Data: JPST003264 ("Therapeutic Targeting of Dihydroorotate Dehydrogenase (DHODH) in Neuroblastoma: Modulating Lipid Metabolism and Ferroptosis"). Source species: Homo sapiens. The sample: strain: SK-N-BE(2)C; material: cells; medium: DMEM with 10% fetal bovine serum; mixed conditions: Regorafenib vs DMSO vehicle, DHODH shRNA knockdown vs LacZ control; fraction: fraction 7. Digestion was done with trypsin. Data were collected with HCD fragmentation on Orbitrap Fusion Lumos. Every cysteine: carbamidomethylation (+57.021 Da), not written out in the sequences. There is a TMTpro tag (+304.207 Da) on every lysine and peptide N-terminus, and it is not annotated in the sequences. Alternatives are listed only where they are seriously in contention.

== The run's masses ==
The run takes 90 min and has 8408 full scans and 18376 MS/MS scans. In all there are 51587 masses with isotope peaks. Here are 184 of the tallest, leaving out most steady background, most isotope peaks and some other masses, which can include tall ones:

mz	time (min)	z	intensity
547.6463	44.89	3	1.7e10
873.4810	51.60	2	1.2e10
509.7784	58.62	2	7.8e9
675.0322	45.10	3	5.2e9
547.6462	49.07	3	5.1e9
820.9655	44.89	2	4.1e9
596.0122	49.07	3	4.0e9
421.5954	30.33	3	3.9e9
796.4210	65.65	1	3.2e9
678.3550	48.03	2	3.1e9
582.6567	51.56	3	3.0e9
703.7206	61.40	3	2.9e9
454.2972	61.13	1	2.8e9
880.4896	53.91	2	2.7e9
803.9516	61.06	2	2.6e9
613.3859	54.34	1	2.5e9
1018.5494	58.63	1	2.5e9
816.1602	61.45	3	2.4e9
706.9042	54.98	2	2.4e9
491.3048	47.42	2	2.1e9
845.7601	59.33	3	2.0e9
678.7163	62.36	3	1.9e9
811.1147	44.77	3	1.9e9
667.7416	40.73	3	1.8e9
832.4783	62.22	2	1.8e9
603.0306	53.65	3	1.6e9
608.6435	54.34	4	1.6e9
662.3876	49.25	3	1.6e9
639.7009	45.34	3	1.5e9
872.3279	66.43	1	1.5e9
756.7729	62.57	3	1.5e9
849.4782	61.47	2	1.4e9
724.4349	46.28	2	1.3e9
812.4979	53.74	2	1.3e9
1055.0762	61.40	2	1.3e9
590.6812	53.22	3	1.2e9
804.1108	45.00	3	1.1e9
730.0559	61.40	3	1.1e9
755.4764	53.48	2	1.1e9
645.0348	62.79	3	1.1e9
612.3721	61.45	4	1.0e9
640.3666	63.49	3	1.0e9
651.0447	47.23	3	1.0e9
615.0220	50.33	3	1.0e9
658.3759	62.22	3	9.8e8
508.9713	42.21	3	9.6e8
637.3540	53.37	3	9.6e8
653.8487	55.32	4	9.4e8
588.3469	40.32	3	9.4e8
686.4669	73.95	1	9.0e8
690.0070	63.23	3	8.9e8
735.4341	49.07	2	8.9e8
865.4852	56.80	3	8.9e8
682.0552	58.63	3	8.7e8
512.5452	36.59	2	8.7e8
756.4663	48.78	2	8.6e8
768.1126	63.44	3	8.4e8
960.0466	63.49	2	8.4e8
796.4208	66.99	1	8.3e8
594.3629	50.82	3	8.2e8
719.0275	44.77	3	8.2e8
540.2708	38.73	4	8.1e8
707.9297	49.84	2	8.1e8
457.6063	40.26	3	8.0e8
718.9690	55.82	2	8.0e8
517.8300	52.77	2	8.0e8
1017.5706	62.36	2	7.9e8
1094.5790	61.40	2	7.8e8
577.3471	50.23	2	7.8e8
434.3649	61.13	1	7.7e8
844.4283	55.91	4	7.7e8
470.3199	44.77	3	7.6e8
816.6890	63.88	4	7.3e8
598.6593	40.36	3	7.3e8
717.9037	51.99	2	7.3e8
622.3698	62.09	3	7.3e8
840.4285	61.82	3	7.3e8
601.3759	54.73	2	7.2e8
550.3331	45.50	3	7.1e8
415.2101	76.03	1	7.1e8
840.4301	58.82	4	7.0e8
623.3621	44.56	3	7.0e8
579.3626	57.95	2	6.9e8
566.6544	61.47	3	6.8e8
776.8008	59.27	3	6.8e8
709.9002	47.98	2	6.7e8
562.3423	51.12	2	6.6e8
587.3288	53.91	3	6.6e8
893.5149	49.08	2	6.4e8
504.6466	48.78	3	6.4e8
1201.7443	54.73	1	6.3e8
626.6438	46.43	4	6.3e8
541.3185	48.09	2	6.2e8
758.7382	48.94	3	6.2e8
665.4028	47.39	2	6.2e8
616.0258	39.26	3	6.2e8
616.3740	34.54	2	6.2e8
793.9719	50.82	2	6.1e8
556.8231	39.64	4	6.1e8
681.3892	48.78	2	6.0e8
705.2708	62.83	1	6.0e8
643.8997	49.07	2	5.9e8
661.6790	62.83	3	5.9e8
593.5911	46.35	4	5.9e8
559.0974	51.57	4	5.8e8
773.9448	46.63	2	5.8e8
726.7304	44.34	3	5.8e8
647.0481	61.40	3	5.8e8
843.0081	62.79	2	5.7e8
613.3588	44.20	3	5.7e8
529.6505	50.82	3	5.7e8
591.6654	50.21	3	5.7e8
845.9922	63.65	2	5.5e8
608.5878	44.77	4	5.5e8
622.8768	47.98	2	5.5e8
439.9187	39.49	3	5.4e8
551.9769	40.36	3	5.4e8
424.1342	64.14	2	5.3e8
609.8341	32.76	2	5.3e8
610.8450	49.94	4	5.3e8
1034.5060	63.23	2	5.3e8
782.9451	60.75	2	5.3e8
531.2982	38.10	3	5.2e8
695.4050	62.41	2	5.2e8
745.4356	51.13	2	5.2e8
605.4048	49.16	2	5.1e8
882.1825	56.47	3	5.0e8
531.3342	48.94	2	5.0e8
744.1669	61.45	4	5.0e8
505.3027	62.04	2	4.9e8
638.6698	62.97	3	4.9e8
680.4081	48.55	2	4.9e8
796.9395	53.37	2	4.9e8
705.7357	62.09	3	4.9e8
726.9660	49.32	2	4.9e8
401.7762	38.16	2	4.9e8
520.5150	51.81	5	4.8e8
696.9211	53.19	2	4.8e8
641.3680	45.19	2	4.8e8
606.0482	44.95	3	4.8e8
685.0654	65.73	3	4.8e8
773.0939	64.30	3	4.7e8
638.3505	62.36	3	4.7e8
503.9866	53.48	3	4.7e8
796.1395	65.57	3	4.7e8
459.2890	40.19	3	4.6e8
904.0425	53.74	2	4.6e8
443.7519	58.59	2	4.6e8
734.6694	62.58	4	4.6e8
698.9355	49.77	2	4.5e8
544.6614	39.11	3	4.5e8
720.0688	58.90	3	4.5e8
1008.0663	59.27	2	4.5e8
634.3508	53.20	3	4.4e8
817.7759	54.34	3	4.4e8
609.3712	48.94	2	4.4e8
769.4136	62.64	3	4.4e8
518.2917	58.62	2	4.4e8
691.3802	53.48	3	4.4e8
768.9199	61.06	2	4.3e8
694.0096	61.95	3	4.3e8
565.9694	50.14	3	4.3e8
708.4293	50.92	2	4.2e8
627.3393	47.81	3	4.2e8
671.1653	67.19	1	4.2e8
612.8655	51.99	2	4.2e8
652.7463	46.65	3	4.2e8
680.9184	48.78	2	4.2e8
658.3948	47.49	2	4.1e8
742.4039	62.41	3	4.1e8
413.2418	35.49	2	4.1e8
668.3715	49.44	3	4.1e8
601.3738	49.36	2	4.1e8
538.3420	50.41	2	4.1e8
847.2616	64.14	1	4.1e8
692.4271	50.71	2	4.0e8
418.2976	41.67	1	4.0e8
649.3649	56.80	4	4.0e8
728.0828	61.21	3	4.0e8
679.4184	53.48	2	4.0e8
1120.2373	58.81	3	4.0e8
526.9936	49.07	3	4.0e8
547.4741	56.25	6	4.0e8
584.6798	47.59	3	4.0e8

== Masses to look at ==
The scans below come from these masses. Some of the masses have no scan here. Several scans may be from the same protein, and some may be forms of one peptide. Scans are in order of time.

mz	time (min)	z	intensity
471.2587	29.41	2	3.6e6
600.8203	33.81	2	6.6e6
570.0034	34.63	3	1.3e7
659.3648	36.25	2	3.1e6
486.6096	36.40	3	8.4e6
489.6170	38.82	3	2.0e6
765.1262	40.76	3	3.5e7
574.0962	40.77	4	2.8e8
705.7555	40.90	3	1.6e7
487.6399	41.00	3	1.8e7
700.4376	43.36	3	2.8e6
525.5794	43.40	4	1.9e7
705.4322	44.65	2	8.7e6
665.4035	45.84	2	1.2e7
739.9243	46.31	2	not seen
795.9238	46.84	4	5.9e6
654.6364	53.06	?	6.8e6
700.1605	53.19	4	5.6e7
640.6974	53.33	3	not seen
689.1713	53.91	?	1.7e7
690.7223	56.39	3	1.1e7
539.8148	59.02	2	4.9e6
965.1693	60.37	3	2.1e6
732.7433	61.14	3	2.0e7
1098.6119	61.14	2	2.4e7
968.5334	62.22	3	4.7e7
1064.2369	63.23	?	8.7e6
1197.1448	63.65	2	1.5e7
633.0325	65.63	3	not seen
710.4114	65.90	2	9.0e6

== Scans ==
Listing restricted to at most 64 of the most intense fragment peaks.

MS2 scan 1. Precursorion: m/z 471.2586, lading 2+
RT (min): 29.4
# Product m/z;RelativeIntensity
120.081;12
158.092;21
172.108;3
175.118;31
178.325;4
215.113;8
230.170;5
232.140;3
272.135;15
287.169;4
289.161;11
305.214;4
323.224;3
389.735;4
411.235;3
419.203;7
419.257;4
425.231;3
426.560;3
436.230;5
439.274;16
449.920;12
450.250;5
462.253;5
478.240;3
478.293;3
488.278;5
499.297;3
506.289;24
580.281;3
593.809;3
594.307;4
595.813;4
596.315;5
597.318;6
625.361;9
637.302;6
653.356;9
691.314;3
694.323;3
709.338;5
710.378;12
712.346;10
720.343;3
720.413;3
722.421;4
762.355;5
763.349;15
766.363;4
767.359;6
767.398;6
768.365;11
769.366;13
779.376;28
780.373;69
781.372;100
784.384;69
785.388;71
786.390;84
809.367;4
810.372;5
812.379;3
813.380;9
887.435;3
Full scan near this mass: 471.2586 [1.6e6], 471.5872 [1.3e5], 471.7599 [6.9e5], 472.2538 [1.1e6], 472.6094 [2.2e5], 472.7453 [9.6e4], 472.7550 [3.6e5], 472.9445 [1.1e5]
What it could be:
1. GGSFGGR	very high
Annotation:
m/z 175.12: y1
m/z 506.29: b3
m/z 158.09: y1-NH3
m/z 272.14: y3-NH3
m/z 710.38: b5
m/z 120.08: immonium F
m/z 289.16: y3
m/z 625.36: a4
m/z 653.36: b4
m/z 215.11: y2-NH3
m/z 419.20: y4-NH3
m/z 767.40: b6
m/z 462.25: precursor-H2O(2+)
m/z 436.23: y4
m/z 488.28: b3-H2O
m/z 305.21: whole tag
m/z 419.26: b2
m/z 232.14: y2
m/z 580.28: y6
m/z 478.29: a3

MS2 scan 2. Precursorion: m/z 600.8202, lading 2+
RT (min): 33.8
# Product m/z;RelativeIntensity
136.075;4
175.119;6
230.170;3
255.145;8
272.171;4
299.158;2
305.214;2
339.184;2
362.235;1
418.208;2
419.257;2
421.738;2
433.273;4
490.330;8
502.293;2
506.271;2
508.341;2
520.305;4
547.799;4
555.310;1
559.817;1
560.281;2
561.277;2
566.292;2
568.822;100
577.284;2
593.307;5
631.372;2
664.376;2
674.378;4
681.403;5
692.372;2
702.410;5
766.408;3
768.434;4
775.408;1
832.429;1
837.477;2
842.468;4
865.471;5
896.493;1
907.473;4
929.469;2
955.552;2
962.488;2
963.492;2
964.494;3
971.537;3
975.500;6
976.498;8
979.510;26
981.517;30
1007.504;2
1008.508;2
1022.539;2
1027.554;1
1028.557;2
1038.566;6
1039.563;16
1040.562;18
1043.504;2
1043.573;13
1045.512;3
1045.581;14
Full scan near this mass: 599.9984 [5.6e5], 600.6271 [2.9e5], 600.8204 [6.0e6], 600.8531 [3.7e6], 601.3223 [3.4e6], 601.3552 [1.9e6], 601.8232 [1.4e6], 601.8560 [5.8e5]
What it could be:
1. GM[Oxidation]VSAYPR	high
Annotation:
m/z 568.82: precursor-CH4SO(2+)
m/z 255.15: y2-NH3
m/z 175.12: y1
m/z 702.41: b5-CH4SO
m/z 865.47: b6-CH4SO
m/z 593.31: y5
m/z 136.08: immonium Y
m/z 272.17: y2
m/z 766.41: b5
m/z 692.37: y6
m/z 1008.51: b7-H2O
m/z 631.37: b4-CH4SO
m/z 506.27: y4
m/z 929.47: b6
m/z 418.21: y3-NH3
m/z 305.21: whole tag
m/z 362.24: b1
m/z 775.41: y7-CH4SO

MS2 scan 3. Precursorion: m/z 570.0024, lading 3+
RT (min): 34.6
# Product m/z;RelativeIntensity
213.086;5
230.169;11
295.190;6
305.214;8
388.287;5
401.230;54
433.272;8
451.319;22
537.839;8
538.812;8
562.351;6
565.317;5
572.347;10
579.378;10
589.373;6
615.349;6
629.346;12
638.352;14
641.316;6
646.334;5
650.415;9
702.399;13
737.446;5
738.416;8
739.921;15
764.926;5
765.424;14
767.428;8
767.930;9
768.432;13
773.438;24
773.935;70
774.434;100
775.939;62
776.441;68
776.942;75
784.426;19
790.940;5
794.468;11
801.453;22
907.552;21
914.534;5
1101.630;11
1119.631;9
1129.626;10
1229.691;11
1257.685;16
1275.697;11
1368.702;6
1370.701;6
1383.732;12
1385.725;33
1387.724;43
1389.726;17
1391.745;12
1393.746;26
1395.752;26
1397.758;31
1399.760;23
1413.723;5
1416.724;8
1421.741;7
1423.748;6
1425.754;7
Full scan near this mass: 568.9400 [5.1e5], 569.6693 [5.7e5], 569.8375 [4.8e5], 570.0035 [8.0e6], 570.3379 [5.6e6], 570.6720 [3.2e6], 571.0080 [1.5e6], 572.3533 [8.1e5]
What it could be:
1. QRPDLGSAQK	very high
Annotation:
m/z 401.23: b4(2+)
m/z 801.45: b4
m/z 451.32: y1
m/z 907.55: y6
m/z 784.43: b4-NH3
m/z 1257.69: b9
m/z 629.35: b9(2+)
m/z 794.47: y5
m/z 1229.69: a9
m/z 1101.63: y8-H2O
m/z 579.38: y2
m/z 572.35: b2-NH3
m/z 1129.63: b8
m/z 650.42: y3
m/z 1119.63: y8
m/z 305.21: whole tag
m/z 433.27: b1
m/z 295.19: b2(2+)
m/z 562.35: y2-NH3
m/z 589.37: b2
m/z 565.32: b8(2+)
m/z 914.53: b5
m/z 737.45: y4

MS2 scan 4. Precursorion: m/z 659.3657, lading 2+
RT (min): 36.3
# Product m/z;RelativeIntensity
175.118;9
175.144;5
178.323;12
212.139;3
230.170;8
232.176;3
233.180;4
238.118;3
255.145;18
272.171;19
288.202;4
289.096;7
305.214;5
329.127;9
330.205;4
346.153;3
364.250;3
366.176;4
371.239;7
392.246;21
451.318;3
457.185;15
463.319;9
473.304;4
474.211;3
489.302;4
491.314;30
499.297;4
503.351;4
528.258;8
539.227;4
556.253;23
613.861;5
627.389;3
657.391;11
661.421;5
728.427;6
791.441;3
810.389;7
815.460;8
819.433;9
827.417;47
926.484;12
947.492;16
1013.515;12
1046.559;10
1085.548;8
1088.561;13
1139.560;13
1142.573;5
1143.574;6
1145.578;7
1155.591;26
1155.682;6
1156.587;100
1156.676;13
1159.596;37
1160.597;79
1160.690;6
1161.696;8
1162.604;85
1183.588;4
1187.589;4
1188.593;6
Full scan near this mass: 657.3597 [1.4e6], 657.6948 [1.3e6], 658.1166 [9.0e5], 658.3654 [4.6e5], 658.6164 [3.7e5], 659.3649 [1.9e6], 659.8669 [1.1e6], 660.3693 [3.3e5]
What it could be:
1. SVPACQVPR	very high
Annotation:
m/z 827.42: y7
m/z 491.31: b2
m/z 556.25: PACQV internal
m/z 392.25: b1
m/z 272.17: y2
m/z 255.15: y2-NH3
m/z 947.49: b6
m/z 457.19: PACQ internal
m/z 926.48: y8
m/z 1046.56: b7
m/z 329.13: PAC internal
m/z 819.43: b5
m/z 175.12: y1
m/z 463.32: a2
m/z 810.39: y7-NH3
m/z 371.24: y3
m/z 305.21: whole tag
m/z 473.30: b2-H2O
m/z 499.30: y4
m/z 364.25: a1
m/z 791.44: a5

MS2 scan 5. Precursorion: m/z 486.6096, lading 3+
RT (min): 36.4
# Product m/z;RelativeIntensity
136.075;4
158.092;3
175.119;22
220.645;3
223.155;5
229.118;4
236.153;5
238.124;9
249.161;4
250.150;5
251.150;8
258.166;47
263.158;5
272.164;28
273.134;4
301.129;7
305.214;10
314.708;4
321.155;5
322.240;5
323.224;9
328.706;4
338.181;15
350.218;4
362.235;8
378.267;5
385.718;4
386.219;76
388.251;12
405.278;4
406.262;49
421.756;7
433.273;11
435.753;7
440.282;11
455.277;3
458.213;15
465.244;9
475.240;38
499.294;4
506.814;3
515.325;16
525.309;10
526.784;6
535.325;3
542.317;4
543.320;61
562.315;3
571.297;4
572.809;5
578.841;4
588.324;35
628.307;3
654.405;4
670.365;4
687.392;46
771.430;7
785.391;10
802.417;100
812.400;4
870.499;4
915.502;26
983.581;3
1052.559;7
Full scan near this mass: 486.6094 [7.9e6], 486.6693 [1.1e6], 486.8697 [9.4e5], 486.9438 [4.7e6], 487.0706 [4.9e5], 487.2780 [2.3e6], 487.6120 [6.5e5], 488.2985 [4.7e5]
What it could be:
1. THIDVIHYR	very high
Annotation:
m/z 802.42: y6
m/z 386.22: b4(2+)
m/z 543.32: b2
m/z 406.26: b1
m/z 687.39: y5
m/z 475.24: y3
m/z 588.32: y4
m/z 272.16: b2(2+)
m/z 915.50: y7
m/z 175.12: y1
m/z 515.33: a2
m/z 458.21: y3-NH3
m/z 338.18: y2
m/z 525.31: b2-H2O
m/z 305.21: whole tag
m/z 785.39: y6-NH3
m/z 238.12: y3(2+)
m/z 465.24: HIDV internal
m/z 251.15: HI internal
m/z 771.43: b4
m/z 435.75: b5(2+)
m/z 301.13: HY internal
m/z 1052.56: y8
m/z 526.78: y8(2+)
m/z 223.16: HI-CO internal
m/z 378.27: a1
m/z 263.16: b2-H2O(2+)
m/z 321.16: y2-NH3
m/z 273.13: HY-CO internal
m/z 136.08: immonium Y
m/z 870.50: b5
m/z 229.12: ID internal
m/z 328.71: b3(2+)
m/z 350.22: VIH internal
m/z 571.30: y4-NH3
m/z 670.37: y5-NH3
m/z 983.58: b6
m/z 158.09: y1-NH3

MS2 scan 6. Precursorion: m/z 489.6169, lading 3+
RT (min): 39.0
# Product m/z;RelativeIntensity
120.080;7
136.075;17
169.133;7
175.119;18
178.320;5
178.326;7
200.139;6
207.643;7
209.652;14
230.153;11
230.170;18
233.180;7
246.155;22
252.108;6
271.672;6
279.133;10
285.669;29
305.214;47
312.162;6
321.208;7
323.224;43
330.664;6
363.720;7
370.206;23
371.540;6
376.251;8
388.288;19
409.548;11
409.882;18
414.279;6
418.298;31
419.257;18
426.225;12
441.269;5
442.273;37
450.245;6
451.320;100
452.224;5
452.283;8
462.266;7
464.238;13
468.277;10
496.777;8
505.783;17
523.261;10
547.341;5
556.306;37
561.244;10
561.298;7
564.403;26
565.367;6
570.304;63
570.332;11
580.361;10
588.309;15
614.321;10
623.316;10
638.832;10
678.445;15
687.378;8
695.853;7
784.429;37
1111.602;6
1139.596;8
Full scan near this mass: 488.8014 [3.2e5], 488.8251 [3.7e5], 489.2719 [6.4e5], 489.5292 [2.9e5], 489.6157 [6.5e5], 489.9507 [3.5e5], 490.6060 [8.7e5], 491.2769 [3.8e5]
What it could be:
1. HQLPVNIDAR	very high
Annotation:
m/z 570.30: y5-H2O
m/z 305.21: whole tag
m/z 784.43: y7
m/z 442.27: b1
m/z 285.67: b2(2+)
m/z 246.16: y2
m/z 175.12: y1
m/z 588.31: y5
m/z 570.33: b2
m/z 687.38: y6
m/z 414.28: a1

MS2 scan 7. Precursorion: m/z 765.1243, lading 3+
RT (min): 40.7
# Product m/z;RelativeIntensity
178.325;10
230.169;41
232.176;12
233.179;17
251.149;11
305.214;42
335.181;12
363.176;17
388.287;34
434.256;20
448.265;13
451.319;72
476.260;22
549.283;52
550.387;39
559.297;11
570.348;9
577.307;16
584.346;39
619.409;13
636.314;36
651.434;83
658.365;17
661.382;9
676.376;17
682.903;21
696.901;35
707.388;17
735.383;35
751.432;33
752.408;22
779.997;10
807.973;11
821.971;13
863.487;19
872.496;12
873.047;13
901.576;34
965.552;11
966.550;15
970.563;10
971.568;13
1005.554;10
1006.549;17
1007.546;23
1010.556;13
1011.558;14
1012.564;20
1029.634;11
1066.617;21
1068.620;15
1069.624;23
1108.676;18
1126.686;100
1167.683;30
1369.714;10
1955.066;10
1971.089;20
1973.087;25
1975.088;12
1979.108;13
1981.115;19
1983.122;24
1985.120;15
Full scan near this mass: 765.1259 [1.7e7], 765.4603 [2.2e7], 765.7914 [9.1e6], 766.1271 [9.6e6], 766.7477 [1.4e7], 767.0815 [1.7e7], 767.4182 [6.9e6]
What it could be:
1. EDSVKPGAHLTVK	very high
Annotation:
m/z 1126.69: y8
m/z 651.43: y3
m/z 451.32: y1
m/z 549.28: b2
m/z 305.21: whole tag
m/z 550.39: y2
m/z 584.35: b5(2+)
m/z 636.31: b3
m/z 696.90: b8(2+)
m/z 735.38: b4
m/z 901.58: y5
m/z 1167.68: b5
m/z 476.26: PGAHL internal
m/z 434.26: b1
m/z 863.49: b11-H2O(2+)
m/z 1108.68: y8-H2O
m/z 707.39: a4
m/z 363.18: PGAH internal
m/z 577.31: PGAHLT internal
m/z 873.05: y11(2+)
m/z 619.41: SVK internal
m/z 821.97: b10(2+)
m/z 872.50: b11(2+)
m/z 251.15: HL internal
m/z 1029.63: y7
m/z 780.00: y9(2+)
m/z 661.38: b7(2+)

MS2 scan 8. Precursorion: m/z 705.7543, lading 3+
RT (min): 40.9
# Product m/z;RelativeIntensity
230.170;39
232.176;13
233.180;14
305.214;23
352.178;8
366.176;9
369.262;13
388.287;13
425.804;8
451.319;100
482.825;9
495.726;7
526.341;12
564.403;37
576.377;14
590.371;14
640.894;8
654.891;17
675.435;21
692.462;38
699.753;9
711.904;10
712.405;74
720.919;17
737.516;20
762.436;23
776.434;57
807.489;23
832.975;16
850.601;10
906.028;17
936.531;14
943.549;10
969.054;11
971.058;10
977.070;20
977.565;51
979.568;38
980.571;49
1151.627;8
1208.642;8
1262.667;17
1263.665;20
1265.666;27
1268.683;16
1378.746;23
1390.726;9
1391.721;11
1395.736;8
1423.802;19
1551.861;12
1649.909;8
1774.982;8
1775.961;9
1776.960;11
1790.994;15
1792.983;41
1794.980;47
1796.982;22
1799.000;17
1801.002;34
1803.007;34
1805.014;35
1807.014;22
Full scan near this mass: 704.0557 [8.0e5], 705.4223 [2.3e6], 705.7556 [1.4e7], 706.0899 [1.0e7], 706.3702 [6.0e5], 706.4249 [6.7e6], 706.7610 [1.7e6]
What it could be:
1. KLGGSQEDQIK	very high
Annotation:
m/z 451.32: y1
m/z 712.41: b8(2+)
m/z 776.43: b9(2+)
m/z 692.46: y3
m/z 564.40: y2
m/z 1265.67: y9
m/z 305.21: whole tag
m/z 807.49: y4
m/z 1378.75: y10
m/z 675.44: y3-NH3
m/z 737.52: b1
m/z 1423.80: b8
m/z 654.89: b7(2+)
m/z 832.98: b10(2+)
m/z 936.53: y5
m/z 590.37: b6(2+)
m/z 369.26: b1(2+)
m/z 526.34: b5(2+)
m/z 1551.86: b9
m/z 850.60: b2
m/z 482.83: b4(2+)
m/z 699.75: precursor-H2O(3+)
m/z 1151.63: y7
m/z 1208.64: y8
m/z 425.80: b2(2+)

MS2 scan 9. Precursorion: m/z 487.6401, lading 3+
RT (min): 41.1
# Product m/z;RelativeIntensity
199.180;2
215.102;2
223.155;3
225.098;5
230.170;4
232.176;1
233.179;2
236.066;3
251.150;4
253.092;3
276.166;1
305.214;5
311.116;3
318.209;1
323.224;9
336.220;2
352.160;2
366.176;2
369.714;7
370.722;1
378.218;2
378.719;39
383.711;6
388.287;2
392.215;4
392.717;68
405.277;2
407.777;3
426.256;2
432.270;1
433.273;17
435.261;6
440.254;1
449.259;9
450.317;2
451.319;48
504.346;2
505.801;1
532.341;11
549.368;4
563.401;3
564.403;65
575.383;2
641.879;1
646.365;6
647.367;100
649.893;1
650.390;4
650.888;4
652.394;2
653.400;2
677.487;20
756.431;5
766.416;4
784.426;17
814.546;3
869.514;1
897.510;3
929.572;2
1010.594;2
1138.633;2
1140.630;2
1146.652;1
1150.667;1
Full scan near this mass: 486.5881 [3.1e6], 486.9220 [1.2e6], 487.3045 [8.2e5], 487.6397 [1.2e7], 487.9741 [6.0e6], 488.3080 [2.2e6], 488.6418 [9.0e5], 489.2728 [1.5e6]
What it could be:
1. QVDHLIK	very high
Annotation:
m/z 647.37: b3
m/z 392.72: b4(2+)
m/z 564.40: y2
m/z 451.32: y1
m/z 677.49: y3
m/z 433.27: b1
m/z 784.43: b4
m/z 532.34: b2
m/z 449.26: b5(2+)
m/z 383.71: b4-H2O(2+)
m/z 225.10: DH-CO internal
m/z 756.43: a4
m/z 305.21: whole tag
m/z 251.15: HL internal
m/z 766.42: b4-H2O
m/z 223.16: HL-CO internal
m/z 407.78: y4(2+)
m/z 897.51: b5
m/z 814.55: y4
m/z 253.09: DH internal
m/z 929.57: y5
m/z 352.16: VDH internal
m/z 504.35: a2
m/z 1010.59: b6
m/z 405.28: a1
m/z 215.10: VD internal
m/z 366.18: DHL internal
m/z 505.80: b6(2+)
m/z 869.51: a5
m/z 440.25: b5-H2O(2+)

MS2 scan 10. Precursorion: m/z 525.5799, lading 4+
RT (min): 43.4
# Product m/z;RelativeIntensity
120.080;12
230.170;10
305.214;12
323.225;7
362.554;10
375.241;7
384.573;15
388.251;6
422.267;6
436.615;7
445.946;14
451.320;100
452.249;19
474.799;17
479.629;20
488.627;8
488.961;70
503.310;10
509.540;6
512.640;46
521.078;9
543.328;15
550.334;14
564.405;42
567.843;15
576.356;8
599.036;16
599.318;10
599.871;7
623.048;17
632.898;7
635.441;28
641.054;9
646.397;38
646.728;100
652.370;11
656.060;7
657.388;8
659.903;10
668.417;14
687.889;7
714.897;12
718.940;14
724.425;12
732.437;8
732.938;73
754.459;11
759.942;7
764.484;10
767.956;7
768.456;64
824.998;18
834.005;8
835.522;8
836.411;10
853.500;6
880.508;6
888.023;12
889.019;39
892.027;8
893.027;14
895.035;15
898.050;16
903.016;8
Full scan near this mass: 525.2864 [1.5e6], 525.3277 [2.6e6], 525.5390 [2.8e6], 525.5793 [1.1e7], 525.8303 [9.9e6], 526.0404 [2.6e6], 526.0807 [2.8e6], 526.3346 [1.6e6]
What it could be:
1. RKEELAEALK	very high
Annotation:
m/z 451.32: y1
m/z 732.94: b7(2+)
m/z 488.96: b7(3+)
m/z 768.46: b8(2+)
m/z 512.64: b8(3+)
m/z 564.41: y2
m/z 635.44: y3
m/z 825.00: b9(2+)
m/z 384.57: b4(3+)
m/z 567.84: b4-NH3(2+)
m/z 668.42: b6(2+)
m/z 550.33: b9(3+)
m/z 445.95: b6(3+)
m/z 305.21: whole tag
m/z 724.43: b7-NH3(2+)
m/z 659.90: b6-NH3(2+)
m/z 764.48: y4
m/z 521.08: precursor-H2O(4+)
m/z 576.36: b4(2+)
m/z 835.52: y5
m/z 759.94: b8-NH3(2+)
m/z 632.90: b5(2+)
m/z 422.27: b5(3+)

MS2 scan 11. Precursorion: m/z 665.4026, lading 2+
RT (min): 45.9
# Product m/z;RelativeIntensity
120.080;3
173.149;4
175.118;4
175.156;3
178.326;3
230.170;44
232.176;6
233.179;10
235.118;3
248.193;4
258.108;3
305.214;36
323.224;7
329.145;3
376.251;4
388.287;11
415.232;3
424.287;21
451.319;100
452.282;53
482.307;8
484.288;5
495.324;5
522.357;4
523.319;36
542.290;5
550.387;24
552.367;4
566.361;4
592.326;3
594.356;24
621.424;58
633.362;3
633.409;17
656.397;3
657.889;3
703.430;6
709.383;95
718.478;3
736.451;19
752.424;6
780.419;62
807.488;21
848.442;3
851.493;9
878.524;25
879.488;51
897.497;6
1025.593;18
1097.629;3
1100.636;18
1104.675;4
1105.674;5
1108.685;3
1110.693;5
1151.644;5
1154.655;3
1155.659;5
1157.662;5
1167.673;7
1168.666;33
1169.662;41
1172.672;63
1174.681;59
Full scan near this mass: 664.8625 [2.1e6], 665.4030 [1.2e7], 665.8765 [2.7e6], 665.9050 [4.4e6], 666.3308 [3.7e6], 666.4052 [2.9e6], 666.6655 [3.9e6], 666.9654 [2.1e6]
What it could be:
1. FAADAVK	very high
Annotation:
m/z 451.32: y1
m/z 709.38: b4
m/z 780.42: b5
m/z 621.42: y3
m/z 452.28: b1
m/z 879.49: b6
m/z 523.32: b2
m/z 305.21: whole tag
m/z 878.52: y6
m/z 594.36: b3
m/z 550.39: y2
m/z 807.49: y5
m/z 424.29: a1
m/z 736.45: y4
m/z 851.49: a6
m/z 752.42: a5
m/z 495.32: a2
m/z 566.36: a3
m/z 120.08: immonium F
m/z 258.11: AAD internal
m/z 329.15: AADA internal
m/z 656.40: precursor-H2O(2+)

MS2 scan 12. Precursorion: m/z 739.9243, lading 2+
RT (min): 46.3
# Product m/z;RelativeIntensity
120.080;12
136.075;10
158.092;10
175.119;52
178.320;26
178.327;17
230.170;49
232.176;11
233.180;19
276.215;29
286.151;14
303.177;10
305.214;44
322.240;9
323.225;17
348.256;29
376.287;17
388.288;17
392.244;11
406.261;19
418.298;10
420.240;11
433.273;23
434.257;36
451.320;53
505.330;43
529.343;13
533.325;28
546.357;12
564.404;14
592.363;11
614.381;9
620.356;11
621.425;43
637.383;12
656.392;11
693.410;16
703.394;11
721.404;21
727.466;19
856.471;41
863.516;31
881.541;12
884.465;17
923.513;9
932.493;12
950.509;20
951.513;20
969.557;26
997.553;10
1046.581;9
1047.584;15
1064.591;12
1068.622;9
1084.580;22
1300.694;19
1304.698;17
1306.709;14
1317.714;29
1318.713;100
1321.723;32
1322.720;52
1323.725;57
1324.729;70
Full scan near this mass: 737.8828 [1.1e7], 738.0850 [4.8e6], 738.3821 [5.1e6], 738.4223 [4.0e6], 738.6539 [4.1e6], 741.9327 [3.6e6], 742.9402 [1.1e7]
What it could be:
1. QLTSSELLQR	high
Annotation:
m/z 175.12: y1
m/z 305.21: whole tag
m/z 433.27: b1
m/z 951.51: b6 iso1
m/z 950.51: b6
m/z 286.15: y2-NH3
m/z 529.34: y4
m/z 932.49: b6-H2O
m/z 546.36: b2
m/z 303.18: y2
m/z 158.09: y1-NH3
m/z 1046.58: y9

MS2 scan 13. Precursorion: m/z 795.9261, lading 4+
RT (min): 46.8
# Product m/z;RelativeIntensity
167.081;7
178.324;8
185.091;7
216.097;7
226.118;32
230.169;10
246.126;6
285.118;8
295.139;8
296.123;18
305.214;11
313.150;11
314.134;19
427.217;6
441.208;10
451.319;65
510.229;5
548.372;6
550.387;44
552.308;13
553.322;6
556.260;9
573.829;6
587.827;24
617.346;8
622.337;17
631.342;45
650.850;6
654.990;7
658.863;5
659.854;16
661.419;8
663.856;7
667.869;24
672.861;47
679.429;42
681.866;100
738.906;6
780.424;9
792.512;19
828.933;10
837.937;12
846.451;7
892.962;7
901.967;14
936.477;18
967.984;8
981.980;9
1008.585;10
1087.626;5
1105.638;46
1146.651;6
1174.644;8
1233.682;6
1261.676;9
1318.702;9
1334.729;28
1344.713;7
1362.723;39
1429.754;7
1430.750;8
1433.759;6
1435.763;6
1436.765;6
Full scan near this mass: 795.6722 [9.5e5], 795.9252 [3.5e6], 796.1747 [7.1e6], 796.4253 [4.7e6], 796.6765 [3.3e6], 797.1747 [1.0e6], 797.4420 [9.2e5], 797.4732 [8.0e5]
What it could be:
1. VRPSTGNSASTPQSQCLPSEIEVK	very high
Annotation:
m/z 681.87: b11(2+)
m/z 451.32: y1
m/z 672.86: b11-H2O(2+)
m/z 1105.64: y7
m/z 631.34: b10(2+)
m/z 550.39: y2
m/z 679.43: y3
m/z 1362.72: b11
m/z 226.12: PQ internal
m/z 1334.73: a11
m/z 587.83: b9(2+)
m/z 314.13: PSE internal
m/z 792.51: y4
m/z 296.12: PSE-H2O internal
m/z 622.34: b10-H2O(2+)
m/z 901.97: b15(2+)
m/z 552.31: b8(2+)
m/z 837.94: b14(2+)
m/z 305.21: whole tag
m/z 313.15: PQS internal
m/z 828.93: b14-H2O(2+)
m/z 441.21: PQSQ internal
m/z 1008.59: y6
m/z 556.26: PSEIE internal
m/z 1261.68: b10
m/z 981.98: b16(2+)
m/z 661.42: y3-H2O
m/z 295.14: PQS-H2O internal
m/z 1174.64: b9
m/z 185.09: PS internal
m/z 216.10: QS internal
m/z 892.96: b15-H2O(2+)
m/z 167.08: PS-H2O internal
m/z 1344.71: b11-H2O
m/z 427.22: LPSE internal
m/z 1233.68: a10
m/z 553.32: y7(2+)
m/z 1146.65: a9
m/z 1087.63: y7-H2O

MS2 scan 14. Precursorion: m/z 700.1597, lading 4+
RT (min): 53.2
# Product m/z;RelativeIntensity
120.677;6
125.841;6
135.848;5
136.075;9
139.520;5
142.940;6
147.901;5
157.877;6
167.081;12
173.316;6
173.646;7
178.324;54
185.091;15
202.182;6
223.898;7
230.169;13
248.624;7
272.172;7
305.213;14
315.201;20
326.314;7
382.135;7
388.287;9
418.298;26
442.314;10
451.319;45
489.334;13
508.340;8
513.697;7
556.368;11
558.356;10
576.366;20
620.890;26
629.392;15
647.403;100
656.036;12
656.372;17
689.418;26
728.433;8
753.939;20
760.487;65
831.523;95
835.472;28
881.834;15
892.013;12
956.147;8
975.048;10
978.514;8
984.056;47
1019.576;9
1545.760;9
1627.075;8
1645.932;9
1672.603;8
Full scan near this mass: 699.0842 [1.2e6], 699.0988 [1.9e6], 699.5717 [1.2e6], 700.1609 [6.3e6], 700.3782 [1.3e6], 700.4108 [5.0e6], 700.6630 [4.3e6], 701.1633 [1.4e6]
What it could be:
1. LASALAPSIYEHEDIKK	very high
Annotation:
m/z 647.40: b4
m/z 831.52: b6
m/z 760.49: b5
m/z 984.06: y11(2+)
m/z 451.32: y1
m/z 835.47: y8(2+)
m/z 418.30: b1
m/z 620.89: y5(2+)
m/z 689.42: y6(2+)
m/z 753.94: y7(2+)
m/z 576.37: b3
m/z 656.37: y11(3+)
m/z 629.39: b4-H2O
m/z 185.09: PS internal
m/z 305.21: whole tag
m/z 489.33: b2
m/z 167.08: PS-H2O internal
m/z 892.01: y9(2+)
m/z 556.37: y4(2+)
m/z 558.36: b3-H2O
m/z 442.31: y2(2+)
m/z 975.05: y11-H2O(2+)
m/z 1019.58: y12(2+)
m/z 136.08: immonium Y
m/z 382.14: HED internal

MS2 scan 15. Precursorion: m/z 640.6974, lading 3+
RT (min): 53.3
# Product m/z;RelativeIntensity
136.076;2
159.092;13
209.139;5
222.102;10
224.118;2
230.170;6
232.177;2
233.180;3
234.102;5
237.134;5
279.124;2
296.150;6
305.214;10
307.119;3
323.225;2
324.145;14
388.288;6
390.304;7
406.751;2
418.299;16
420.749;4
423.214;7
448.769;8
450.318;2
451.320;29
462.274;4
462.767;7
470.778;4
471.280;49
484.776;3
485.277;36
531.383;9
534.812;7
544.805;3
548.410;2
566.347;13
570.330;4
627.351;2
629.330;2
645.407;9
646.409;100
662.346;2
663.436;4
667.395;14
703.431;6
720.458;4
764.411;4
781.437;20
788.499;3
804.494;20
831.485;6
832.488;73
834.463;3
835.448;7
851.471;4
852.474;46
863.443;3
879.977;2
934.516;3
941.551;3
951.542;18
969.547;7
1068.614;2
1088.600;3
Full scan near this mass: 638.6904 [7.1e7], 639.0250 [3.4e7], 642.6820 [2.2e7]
What it could be:
1. ILDWHVANTDK	very high
Annotation:
m/z 646.41: b3
m/z 832.49: b4
m/z 852.47: y5
m/z 485.28: b5(2+)
m/z 451.32: y1
m/z 781.44: y4
m/z 804.49: a4
m/z 951.54: y6
m/z 418.30: b1
m/z 324.15: WH internal
m/z 667.40: y3
m/z 159.09: immonium W
m/z 566.35: y2
m/z 305.21: whole tag
m/z 531.38: b2
m/z 423.21: WHV internal
m/z 969.55: b5
m/z 835.45: y5-NH3
m/z 534.81: b6(2+)
m/z 390.30: a1
m/z 296.15: WH-CO internal
m/z 209.14: HV-CO internal
m/z 237.13: HV internal
m/z 764.41: y4-NH3
m/z 570.33: b7(2+)
m/z 544.81: y7(2+)
m/z 834.46: y5-H2O
m/z 941.55: a5
m/z 1088.60: y7
m/z 934.52: y6-NH3
m/z 629.33: y8-NH3(2+)
m/z 627.35: b8(2+)
m/z 1068.61: b6

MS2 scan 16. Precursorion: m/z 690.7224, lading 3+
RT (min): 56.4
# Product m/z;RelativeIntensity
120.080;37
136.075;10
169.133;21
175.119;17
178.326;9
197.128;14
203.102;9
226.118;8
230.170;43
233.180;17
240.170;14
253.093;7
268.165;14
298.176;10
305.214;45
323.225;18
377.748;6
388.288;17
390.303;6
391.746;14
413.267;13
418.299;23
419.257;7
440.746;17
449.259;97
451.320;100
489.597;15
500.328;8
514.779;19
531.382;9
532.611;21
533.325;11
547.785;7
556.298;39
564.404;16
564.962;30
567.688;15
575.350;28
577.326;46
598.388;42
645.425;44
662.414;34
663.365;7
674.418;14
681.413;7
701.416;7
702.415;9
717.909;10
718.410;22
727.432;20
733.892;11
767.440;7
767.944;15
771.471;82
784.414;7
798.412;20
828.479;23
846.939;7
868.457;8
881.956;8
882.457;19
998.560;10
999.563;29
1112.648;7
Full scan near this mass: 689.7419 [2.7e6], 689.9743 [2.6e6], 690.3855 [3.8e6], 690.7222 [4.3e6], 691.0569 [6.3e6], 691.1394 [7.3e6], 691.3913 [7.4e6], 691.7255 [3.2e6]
What it could be:
1. ILNHDMTLTEFK	very high
Annotation:
m/z 451.32: y1
m/z 449.26: b5(2+)
m/z 305.21: whole tag
m/z 645.43: b3
m/z 598.39: y2
m/z 556.30: b7-H2O(2+)
m/z 120.08: immonium F
m/z 828.48: y4
m/z 418.30: b1
m/z 727.43: y3
m/z 514.78: b6(2+)
m/z 440.75: b5-NH3(2+)
m/z 391.75: b4(2+)
m/z 531.38: b2
m/z 663.37: b9-H2O(2+)
m/z 390.30: a1

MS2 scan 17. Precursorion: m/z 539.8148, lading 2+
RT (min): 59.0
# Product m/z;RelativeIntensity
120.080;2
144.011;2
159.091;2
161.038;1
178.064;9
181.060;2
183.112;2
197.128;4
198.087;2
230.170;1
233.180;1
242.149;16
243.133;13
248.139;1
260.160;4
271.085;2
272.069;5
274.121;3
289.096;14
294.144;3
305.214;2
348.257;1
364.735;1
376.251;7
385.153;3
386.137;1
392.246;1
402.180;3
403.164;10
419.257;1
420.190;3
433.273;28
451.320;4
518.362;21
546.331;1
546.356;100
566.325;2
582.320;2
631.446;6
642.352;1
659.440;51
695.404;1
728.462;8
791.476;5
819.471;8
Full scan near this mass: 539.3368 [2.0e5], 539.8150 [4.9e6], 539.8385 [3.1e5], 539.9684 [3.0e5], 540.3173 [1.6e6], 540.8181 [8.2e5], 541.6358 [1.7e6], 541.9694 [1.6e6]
What it could be:
1. AGIICQL	high
Annotation:
m/z 546.36: b3
m/z 659.44: b4
m/z 433.27: b2
m/z 518.36: a3
m/z 242.15: y2-H2O
m/z 289.10: CQ internal
m/z 243.13: y2-NH3
m/z 403.16: y3-NH3
m/z 819.47: b5
m/z 376.25: b1
m/z 631.45: a4
m/z 791.48: a5
m/z 260.16: y2
m/z 420.19: y3
m/z 402.18: y3-H2O
m/z 274.12: IC internal
m/z 305.21: whole tag
m/z 348.26: a1

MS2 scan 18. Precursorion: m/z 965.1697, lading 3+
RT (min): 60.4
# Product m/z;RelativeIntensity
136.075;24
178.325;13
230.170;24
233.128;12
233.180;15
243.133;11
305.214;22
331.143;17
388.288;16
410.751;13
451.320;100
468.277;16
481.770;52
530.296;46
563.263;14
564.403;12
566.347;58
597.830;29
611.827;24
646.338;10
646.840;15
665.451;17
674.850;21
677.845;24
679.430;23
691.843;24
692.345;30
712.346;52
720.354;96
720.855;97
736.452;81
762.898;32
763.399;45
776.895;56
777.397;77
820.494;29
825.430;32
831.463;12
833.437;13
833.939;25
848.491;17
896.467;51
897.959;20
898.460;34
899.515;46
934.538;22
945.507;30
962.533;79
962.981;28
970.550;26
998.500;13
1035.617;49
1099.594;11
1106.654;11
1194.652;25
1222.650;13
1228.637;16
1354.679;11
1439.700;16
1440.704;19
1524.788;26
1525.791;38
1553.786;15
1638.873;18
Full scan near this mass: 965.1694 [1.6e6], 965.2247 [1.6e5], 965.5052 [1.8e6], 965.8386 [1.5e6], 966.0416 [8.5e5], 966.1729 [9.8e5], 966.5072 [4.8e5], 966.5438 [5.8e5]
What it could be:
1. RSGSGVNPYCGLIEEAYGLDK	very high
Annotation:
m/z 451.32: y1
m/z 720.86: b11(2+) iso1
m/z 720.35: b11(2+)
m/z 736.45: y4
m/z 962.53: b7
m/z 777.40: b12(2+) iso1
m/z 566.35: y2
m/z 776.90: b12(2+)
m/z 481.77: b7(2+)
m/z 899.52: y5
m/z 530.30: b8(2+)
m/z 898.46: b14(2+) iso1
m/z 692.35: b10(2+) iso1
m/z 945.51: b7-NH3
m/z 820.49: a6
m/z 970.55: y6
m/z 833.94: b13(2+) iso1
m/z 1194.65: a9
m/z 136.08: immonium Y
m/z 691.84: b10(2+)
m/z 611.83: b9(2+)
m/z 679.43: y3
m/z 934.54: a7
m/z 305.21: whole tag
m/z 897.96: b14(2+)
m/z 1440.70: b11 iso1
m/z 331.14: CGL internal
m/z 848.49: b6
m/z 1439.70: b11
m/z 1228.64: y8
m/z 1222.65: b9
m/z 833.44: b13(2+)
m/z 831.46: b6-NH3
m/z 243.13: IE internal
m/z 1099.59: y7

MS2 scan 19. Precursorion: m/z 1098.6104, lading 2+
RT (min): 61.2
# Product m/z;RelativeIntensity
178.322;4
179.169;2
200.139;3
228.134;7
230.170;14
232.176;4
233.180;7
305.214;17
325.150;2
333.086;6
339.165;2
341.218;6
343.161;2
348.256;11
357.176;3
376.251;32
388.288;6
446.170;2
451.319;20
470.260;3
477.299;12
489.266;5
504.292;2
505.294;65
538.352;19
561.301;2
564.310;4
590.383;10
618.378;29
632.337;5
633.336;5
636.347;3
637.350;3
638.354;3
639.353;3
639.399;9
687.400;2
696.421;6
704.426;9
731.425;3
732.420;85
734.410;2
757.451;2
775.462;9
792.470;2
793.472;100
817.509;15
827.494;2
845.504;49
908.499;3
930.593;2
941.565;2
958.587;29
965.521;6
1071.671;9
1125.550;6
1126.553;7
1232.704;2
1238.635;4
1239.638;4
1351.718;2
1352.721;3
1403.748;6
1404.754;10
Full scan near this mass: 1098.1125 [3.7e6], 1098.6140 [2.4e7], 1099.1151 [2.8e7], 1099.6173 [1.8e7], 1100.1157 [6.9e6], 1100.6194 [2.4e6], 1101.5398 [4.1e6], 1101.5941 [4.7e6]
What it could be:
1. AEINILLCGDPGTSK	very high
Annotation:
m/z 793.47: y5
m/z 732.42: b4
m/z 505.29: b2
m/z 845.50: b5
m/z 376.25: b1
m/z 958.59: b6
m/z 618.38: b3
m/z 451.32: y1
m/z 538.35: y2
m/z 305.21: whole tag
m/z 817.51: a5
m/z 477.30: a2
m/z 348.26: a1
m/z 590.38: a3
m/z 1404.75: b10 iso1
m/z 775.46: y5-H2O
m/z 639.40: y3
m/z 704.43: a4
m/z 1071.67: b7
m/z 1126.55: y8 iso1
m/z 228.13: IN internal
m/z 696.42: y4
m/z 1125.55: y8
m/z 1403.75: b10
m/z 333.09: CGD internal
m/z 341.22: INI internal
m/z 965.52: y7
m/z 1239.64: y9 iso1
m/z 1238.64: y9
m/z 357.18: EIN internal
m/z 1352.72: y10 iso1
m/z 908.50: y6
m/z 470.26: EINI internal
m/z 200.14: IN-CO internal
m/z 1351.72: y10
m/z 941.57: b6-NH3
m/z 930.59: a6
m/z 339.17: EIN-H2O internal
m/z 343.16: PGTS internal
m/z 827.49: b5-H2O
m/z 446.17: LCGD internal

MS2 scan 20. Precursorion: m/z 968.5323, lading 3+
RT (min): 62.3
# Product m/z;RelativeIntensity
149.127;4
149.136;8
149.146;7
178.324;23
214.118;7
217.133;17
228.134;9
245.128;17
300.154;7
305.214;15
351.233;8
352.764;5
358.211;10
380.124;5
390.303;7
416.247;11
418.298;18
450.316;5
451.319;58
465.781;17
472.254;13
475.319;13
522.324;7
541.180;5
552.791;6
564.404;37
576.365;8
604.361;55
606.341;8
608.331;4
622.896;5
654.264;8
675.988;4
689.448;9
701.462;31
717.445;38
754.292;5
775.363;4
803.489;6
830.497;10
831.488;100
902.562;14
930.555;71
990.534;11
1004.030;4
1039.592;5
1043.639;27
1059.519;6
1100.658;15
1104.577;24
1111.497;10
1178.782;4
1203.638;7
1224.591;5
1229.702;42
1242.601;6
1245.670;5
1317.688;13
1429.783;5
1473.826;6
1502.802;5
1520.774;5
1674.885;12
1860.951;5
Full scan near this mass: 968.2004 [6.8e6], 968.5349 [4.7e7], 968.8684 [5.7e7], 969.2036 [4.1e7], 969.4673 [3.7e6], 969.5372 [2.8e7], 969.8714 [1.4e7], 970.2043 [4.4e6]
What it could be:
1. LGEINVIGEPFLNVNCEHIK	very high
Annotation:
m/z 831.49: b5
m/z 930.56: b6
m/z 451.32: y1
m/z 604.36: b3
m/z 1229.70: b9
m/z 717.45: b4
m/z 564.40: y2
m/z 701.46: y3
m/z 1043.64: b7
m/z 1104.58: y6
m/z 418.30: b1
m/z 217.13: PF-CO internal
m/z 245.13: PF internal
m/z 1100.66: b8
m/z 305.21: whole tag
m/z 902.56: a6
m/z 472.25: PFLN internal
m/z 475.32: b2
m/z 1317.69: y8
m/z 1674.89: y11
m/z 990.53: y5
m/z 358.21: PFL internal
m/z 830.50: y4
m/z 228.13: IN internal
m/z 689.45: a4
m/z 576.37: a3
m/z 351.23: y3(2+)
m/z 300.15: GEI internal
m/z 214.12: NV internal
m/z 1203.64: y7
m/z 390.30: a1
m/z 552.79: y6(2+)
m/z 803.49: a5
m/z 1473.83: b11
m/z 1860.95: y13
m/z 541.18: NCEH internal

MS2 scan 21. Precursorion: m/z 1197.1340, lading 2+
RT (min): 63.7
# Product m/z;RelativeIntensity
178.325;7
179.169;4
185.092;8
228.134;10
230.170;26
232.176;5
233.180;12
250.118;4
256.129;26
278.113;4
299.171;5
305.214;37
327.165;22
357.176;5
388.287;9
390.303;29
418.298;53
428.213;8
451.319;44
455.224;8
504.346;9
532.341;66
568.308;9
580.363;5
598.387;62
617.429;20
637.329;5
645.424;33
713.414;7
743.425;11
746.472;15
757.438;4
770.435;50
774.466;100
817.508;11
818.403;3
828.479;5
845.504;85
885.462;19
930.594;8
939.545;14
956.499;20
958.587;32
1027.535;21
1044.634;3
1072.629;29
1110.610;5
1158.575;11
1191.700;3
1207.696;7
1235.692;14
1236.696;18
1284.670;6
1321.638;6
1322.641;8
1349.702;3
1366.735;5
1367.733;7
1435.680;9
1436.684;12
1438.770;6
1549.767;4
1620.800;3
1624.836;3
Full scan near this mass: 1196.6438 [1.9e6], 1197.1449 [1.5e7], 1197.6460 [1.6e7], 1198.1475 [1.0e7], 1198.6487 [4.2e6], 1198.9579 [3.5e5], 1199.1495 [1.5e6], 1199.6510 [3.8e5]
What it could be:
1. LNLEAINYMAADGDFK	very high
Annotation:
m/z 774.47: b4
m/z 845.50: b5
m/z 532.34: b2
m/z 598.39: y2
m/z 418.30: b1
m/z 770.44: y4
m/z 451.32: y1
m/z 305.21: whole tag
m/z 645.42: b3
m/z 958.59: b6
m/z 1072.63: b7
m/z 390.30: a1
m/z 1027.54: y7
m/z 956.50: y6
m/z 617.43: a3
m/z 885.46: y5
m/z 1236.70: b8 iso1
m/z 746.47: a4
m/z 1235.69: b8
m/z 1436.68: y10 iso1
m/z 1158.58: y8
m/z 817.51: a5
m/z 228.13: NL internal
m/z 504.35: a2
m/z 1435.68: y10
m/z 930.59: a6
m/z 428.21: NLEA internal
m/z 1322.64: y9 iso1
m/z 1367.73: b9 iso1
m/z 1207.70: a8
m/z 713.41: y3
m/z 1321.64: y9
m/z 1366.74: b9
m/z 299.17: AIN internal
m/z 828.48: b5-NH3
m/z 357.18: NLE internal
m/z 250.12: NY-CO internal
m/z 278.11: NY internal
m/z 757.44: b4-NH3
m/z 1349.70: b9-NH3
m/z 1044.63: a7

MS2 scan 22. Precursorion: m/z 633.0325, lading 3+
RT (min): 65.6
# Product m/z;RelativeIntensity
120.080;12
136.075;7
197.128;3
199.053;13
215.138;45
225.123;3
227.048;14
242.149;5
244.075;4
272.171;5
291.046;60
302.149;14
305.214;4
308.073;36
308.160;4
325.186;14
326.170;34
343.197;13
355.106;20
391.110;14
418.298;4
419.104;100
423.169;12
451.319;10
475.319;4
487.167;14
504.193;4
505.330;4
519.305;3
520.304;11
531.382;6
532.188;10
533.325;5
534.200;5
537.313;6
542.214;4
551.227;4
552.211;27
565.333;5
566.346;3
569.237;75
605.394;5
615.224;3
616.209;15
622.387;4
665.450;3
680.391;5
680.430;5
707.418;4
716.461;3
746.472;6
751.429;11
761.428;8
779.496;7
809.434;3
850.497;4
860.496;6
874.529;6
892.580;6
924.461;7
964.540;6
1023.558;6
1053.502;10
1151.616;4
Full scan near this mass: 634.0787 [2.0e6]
What it could be:
1. SQLLQYVYNLVPR	high
Annotation:
m/z 520.30: b2
m/z 761.43: y6
m/z 136.08: immonium Y
m/z 860.50: y7
m/z 1023.56: y8
m/z 746.47: b4
m/z 874.53: b5
m/z 605.39: a3
m/z 272.17: y2
m/z 1151.62: y9
m/z 305.21: whole tag
Looks chimeric with: VIYVLPMLTIK (3+), giving y1 451.32, y3 665.45, b3 680.43, b4 779.50, b5 892.58

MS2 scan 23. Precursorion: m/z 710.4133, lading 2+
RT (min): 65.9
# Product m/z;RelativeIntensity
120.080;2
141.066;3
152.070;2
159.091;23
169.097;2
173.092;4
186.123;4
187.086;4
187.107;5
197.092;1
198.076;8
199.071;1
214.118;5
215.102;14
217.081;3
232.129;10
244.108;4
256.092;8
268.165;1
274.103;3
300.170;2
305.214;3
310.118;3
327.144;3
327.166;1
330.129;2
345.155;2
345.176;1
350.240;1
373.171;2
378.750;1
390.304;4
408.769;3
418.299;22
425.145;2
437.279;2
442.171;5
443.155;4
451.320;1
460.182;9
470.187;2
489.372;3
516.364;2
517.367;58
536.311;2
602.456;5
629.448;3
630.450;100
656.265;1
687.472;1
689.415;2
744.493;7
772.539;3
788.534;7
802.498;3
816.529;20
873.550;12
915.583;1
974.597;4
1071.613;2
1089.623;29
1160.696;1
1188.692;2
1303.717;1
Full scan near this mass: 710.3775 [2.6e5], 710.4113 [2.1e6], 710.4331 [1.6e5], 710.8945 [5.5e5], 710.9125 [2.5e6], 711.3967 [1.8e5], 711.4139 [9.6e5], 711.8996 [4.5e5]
What it could be:
1. LVIWGTDVNV	very high
Annotation:
m/z 630.45: b3
m/z 517.37: b2
m/z 1089.62: b7
m/z 159.09: immonium W
m/z 418.30: b1
m/z 816.53: b4
m/z 215.10: y2-NH3
m/z 873.55: b5
m/z 232.13: y2
m/z 460.18: WGTD internal
m/z 256.09: GTD-H2O internal
m/z 788.53: a4
m/z 602.46: a3
m/z 214.12: y2-H2O
m/z 390.30: a1
m/z 244.11: WG internal
m/z 974.60: b6
m/z 274.10: GTD internal
m/z 489.37: a2
m/z 327.14: WGT-H2O internal
m/z 305.21: whole tag
m/z 217.08: TD internal
m/z 1188.69: b8
m/z 1071.61: b7-H2O
m/z 345.16: WGT internal
m/z 300.17: IW internal
m/z 373.17: GTDV internal
m/z 199.07: TD-H2O internal
m/z 1160.70: a8

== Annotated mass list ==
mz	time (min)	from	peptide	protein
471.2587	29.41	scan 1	GGSFGGR	HNRNPA3
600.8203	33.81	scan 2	GM[Oxidation]VSAYPR	MCM4
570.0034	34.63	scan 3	QRPDLGSAQK	MCM4
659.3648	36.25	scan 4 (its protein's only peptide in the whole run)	SVPACQVPR	RPP38 (rests on one peptide)
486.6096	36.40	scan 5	THIDVIHYR	MCM4
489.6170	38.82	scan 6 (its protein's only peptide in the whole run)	HQLPVNIDAR	SOWAHC (rests on one peptide)
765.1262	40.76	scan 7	EDSVKPGAHLTVK	HNRNPA3
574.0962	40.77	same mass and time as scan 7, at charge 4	EDSVKPGAHLTVK	HNRNPA3
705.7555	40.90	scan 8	KLGGSQEDQIK	TALDO1
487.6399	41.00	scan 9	QVDHLIK	TBRG4
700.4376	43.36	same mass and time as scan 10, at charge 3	RKEELAEALK	MCM4
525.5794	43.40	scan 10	RKEELAEALK	MCM4
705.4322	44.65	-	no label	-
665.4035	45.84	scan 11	FAADAVK	TALDO1
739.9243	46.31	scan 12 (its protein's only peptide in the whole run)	QLTSSELLQR	PIAS4 (rests on one peptide)
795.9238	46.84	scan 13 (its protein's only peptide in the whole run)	VRPSTGNSASTPQSQCLPSEIEVK	ANAPC7 (rests on one peptide)
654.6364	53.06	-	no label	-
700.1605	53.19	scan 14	LASALAPSIYEHEDIKK	MCM4
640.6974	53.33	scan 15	ILDWHVANTDK	TALDO1
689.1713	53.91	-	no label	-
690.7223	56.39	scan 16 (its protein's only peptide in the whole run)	ILNHDMTLTEFK	COX15 (rests on one peptide)
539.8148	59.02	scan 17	AGIICQL	MCM4
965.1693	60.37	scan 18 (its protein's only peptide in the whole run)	RSGSGVNPYCGLIEEAYGLDK	KPNA6 (rests on one peptide)
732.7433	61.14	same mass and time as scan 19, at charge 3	AEINILLCGDPGTSK	MCM4
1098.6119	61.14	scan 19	AEINILLCGDPGTSK	MCM4
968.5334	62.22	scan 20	LGEINVIGEPFLNVNCEHIK	MCM4
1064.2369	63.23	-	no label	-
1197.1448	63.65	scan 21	LNLEAINYMAADGDFK	LGALS1
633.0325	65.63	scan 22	SQLLQYVYNLVPR	MCM4
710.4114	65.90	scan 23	LVIWGTDVNV	MCM4

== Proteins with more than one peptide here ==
- Scans 1 and 7: 2 peptides of Heterogeneous nuclear ribonucleoprotein A3 (HNRNPA3, P51991). These scans cover residues 114-126 and 348-354 of its 378 residues.
- Scans 2, 3, 5, 10, 14, 17, 19, 20, 22 and 23: 10 peptides of DNA replication licensing factor MCM4 (MCM4, P33991). These scans cover residues 114-123, 150-159, 197-216, 414-422, 462-478, 502-529, 601-607, 725-732 and 797-806 of its 863 residues.
- Scans 8, 11 and 15: 3 peptides of Transaldolase (TALDO1, P37837). These scans cover residues 71-81, 193-203 and 315-321 of its 337 residues.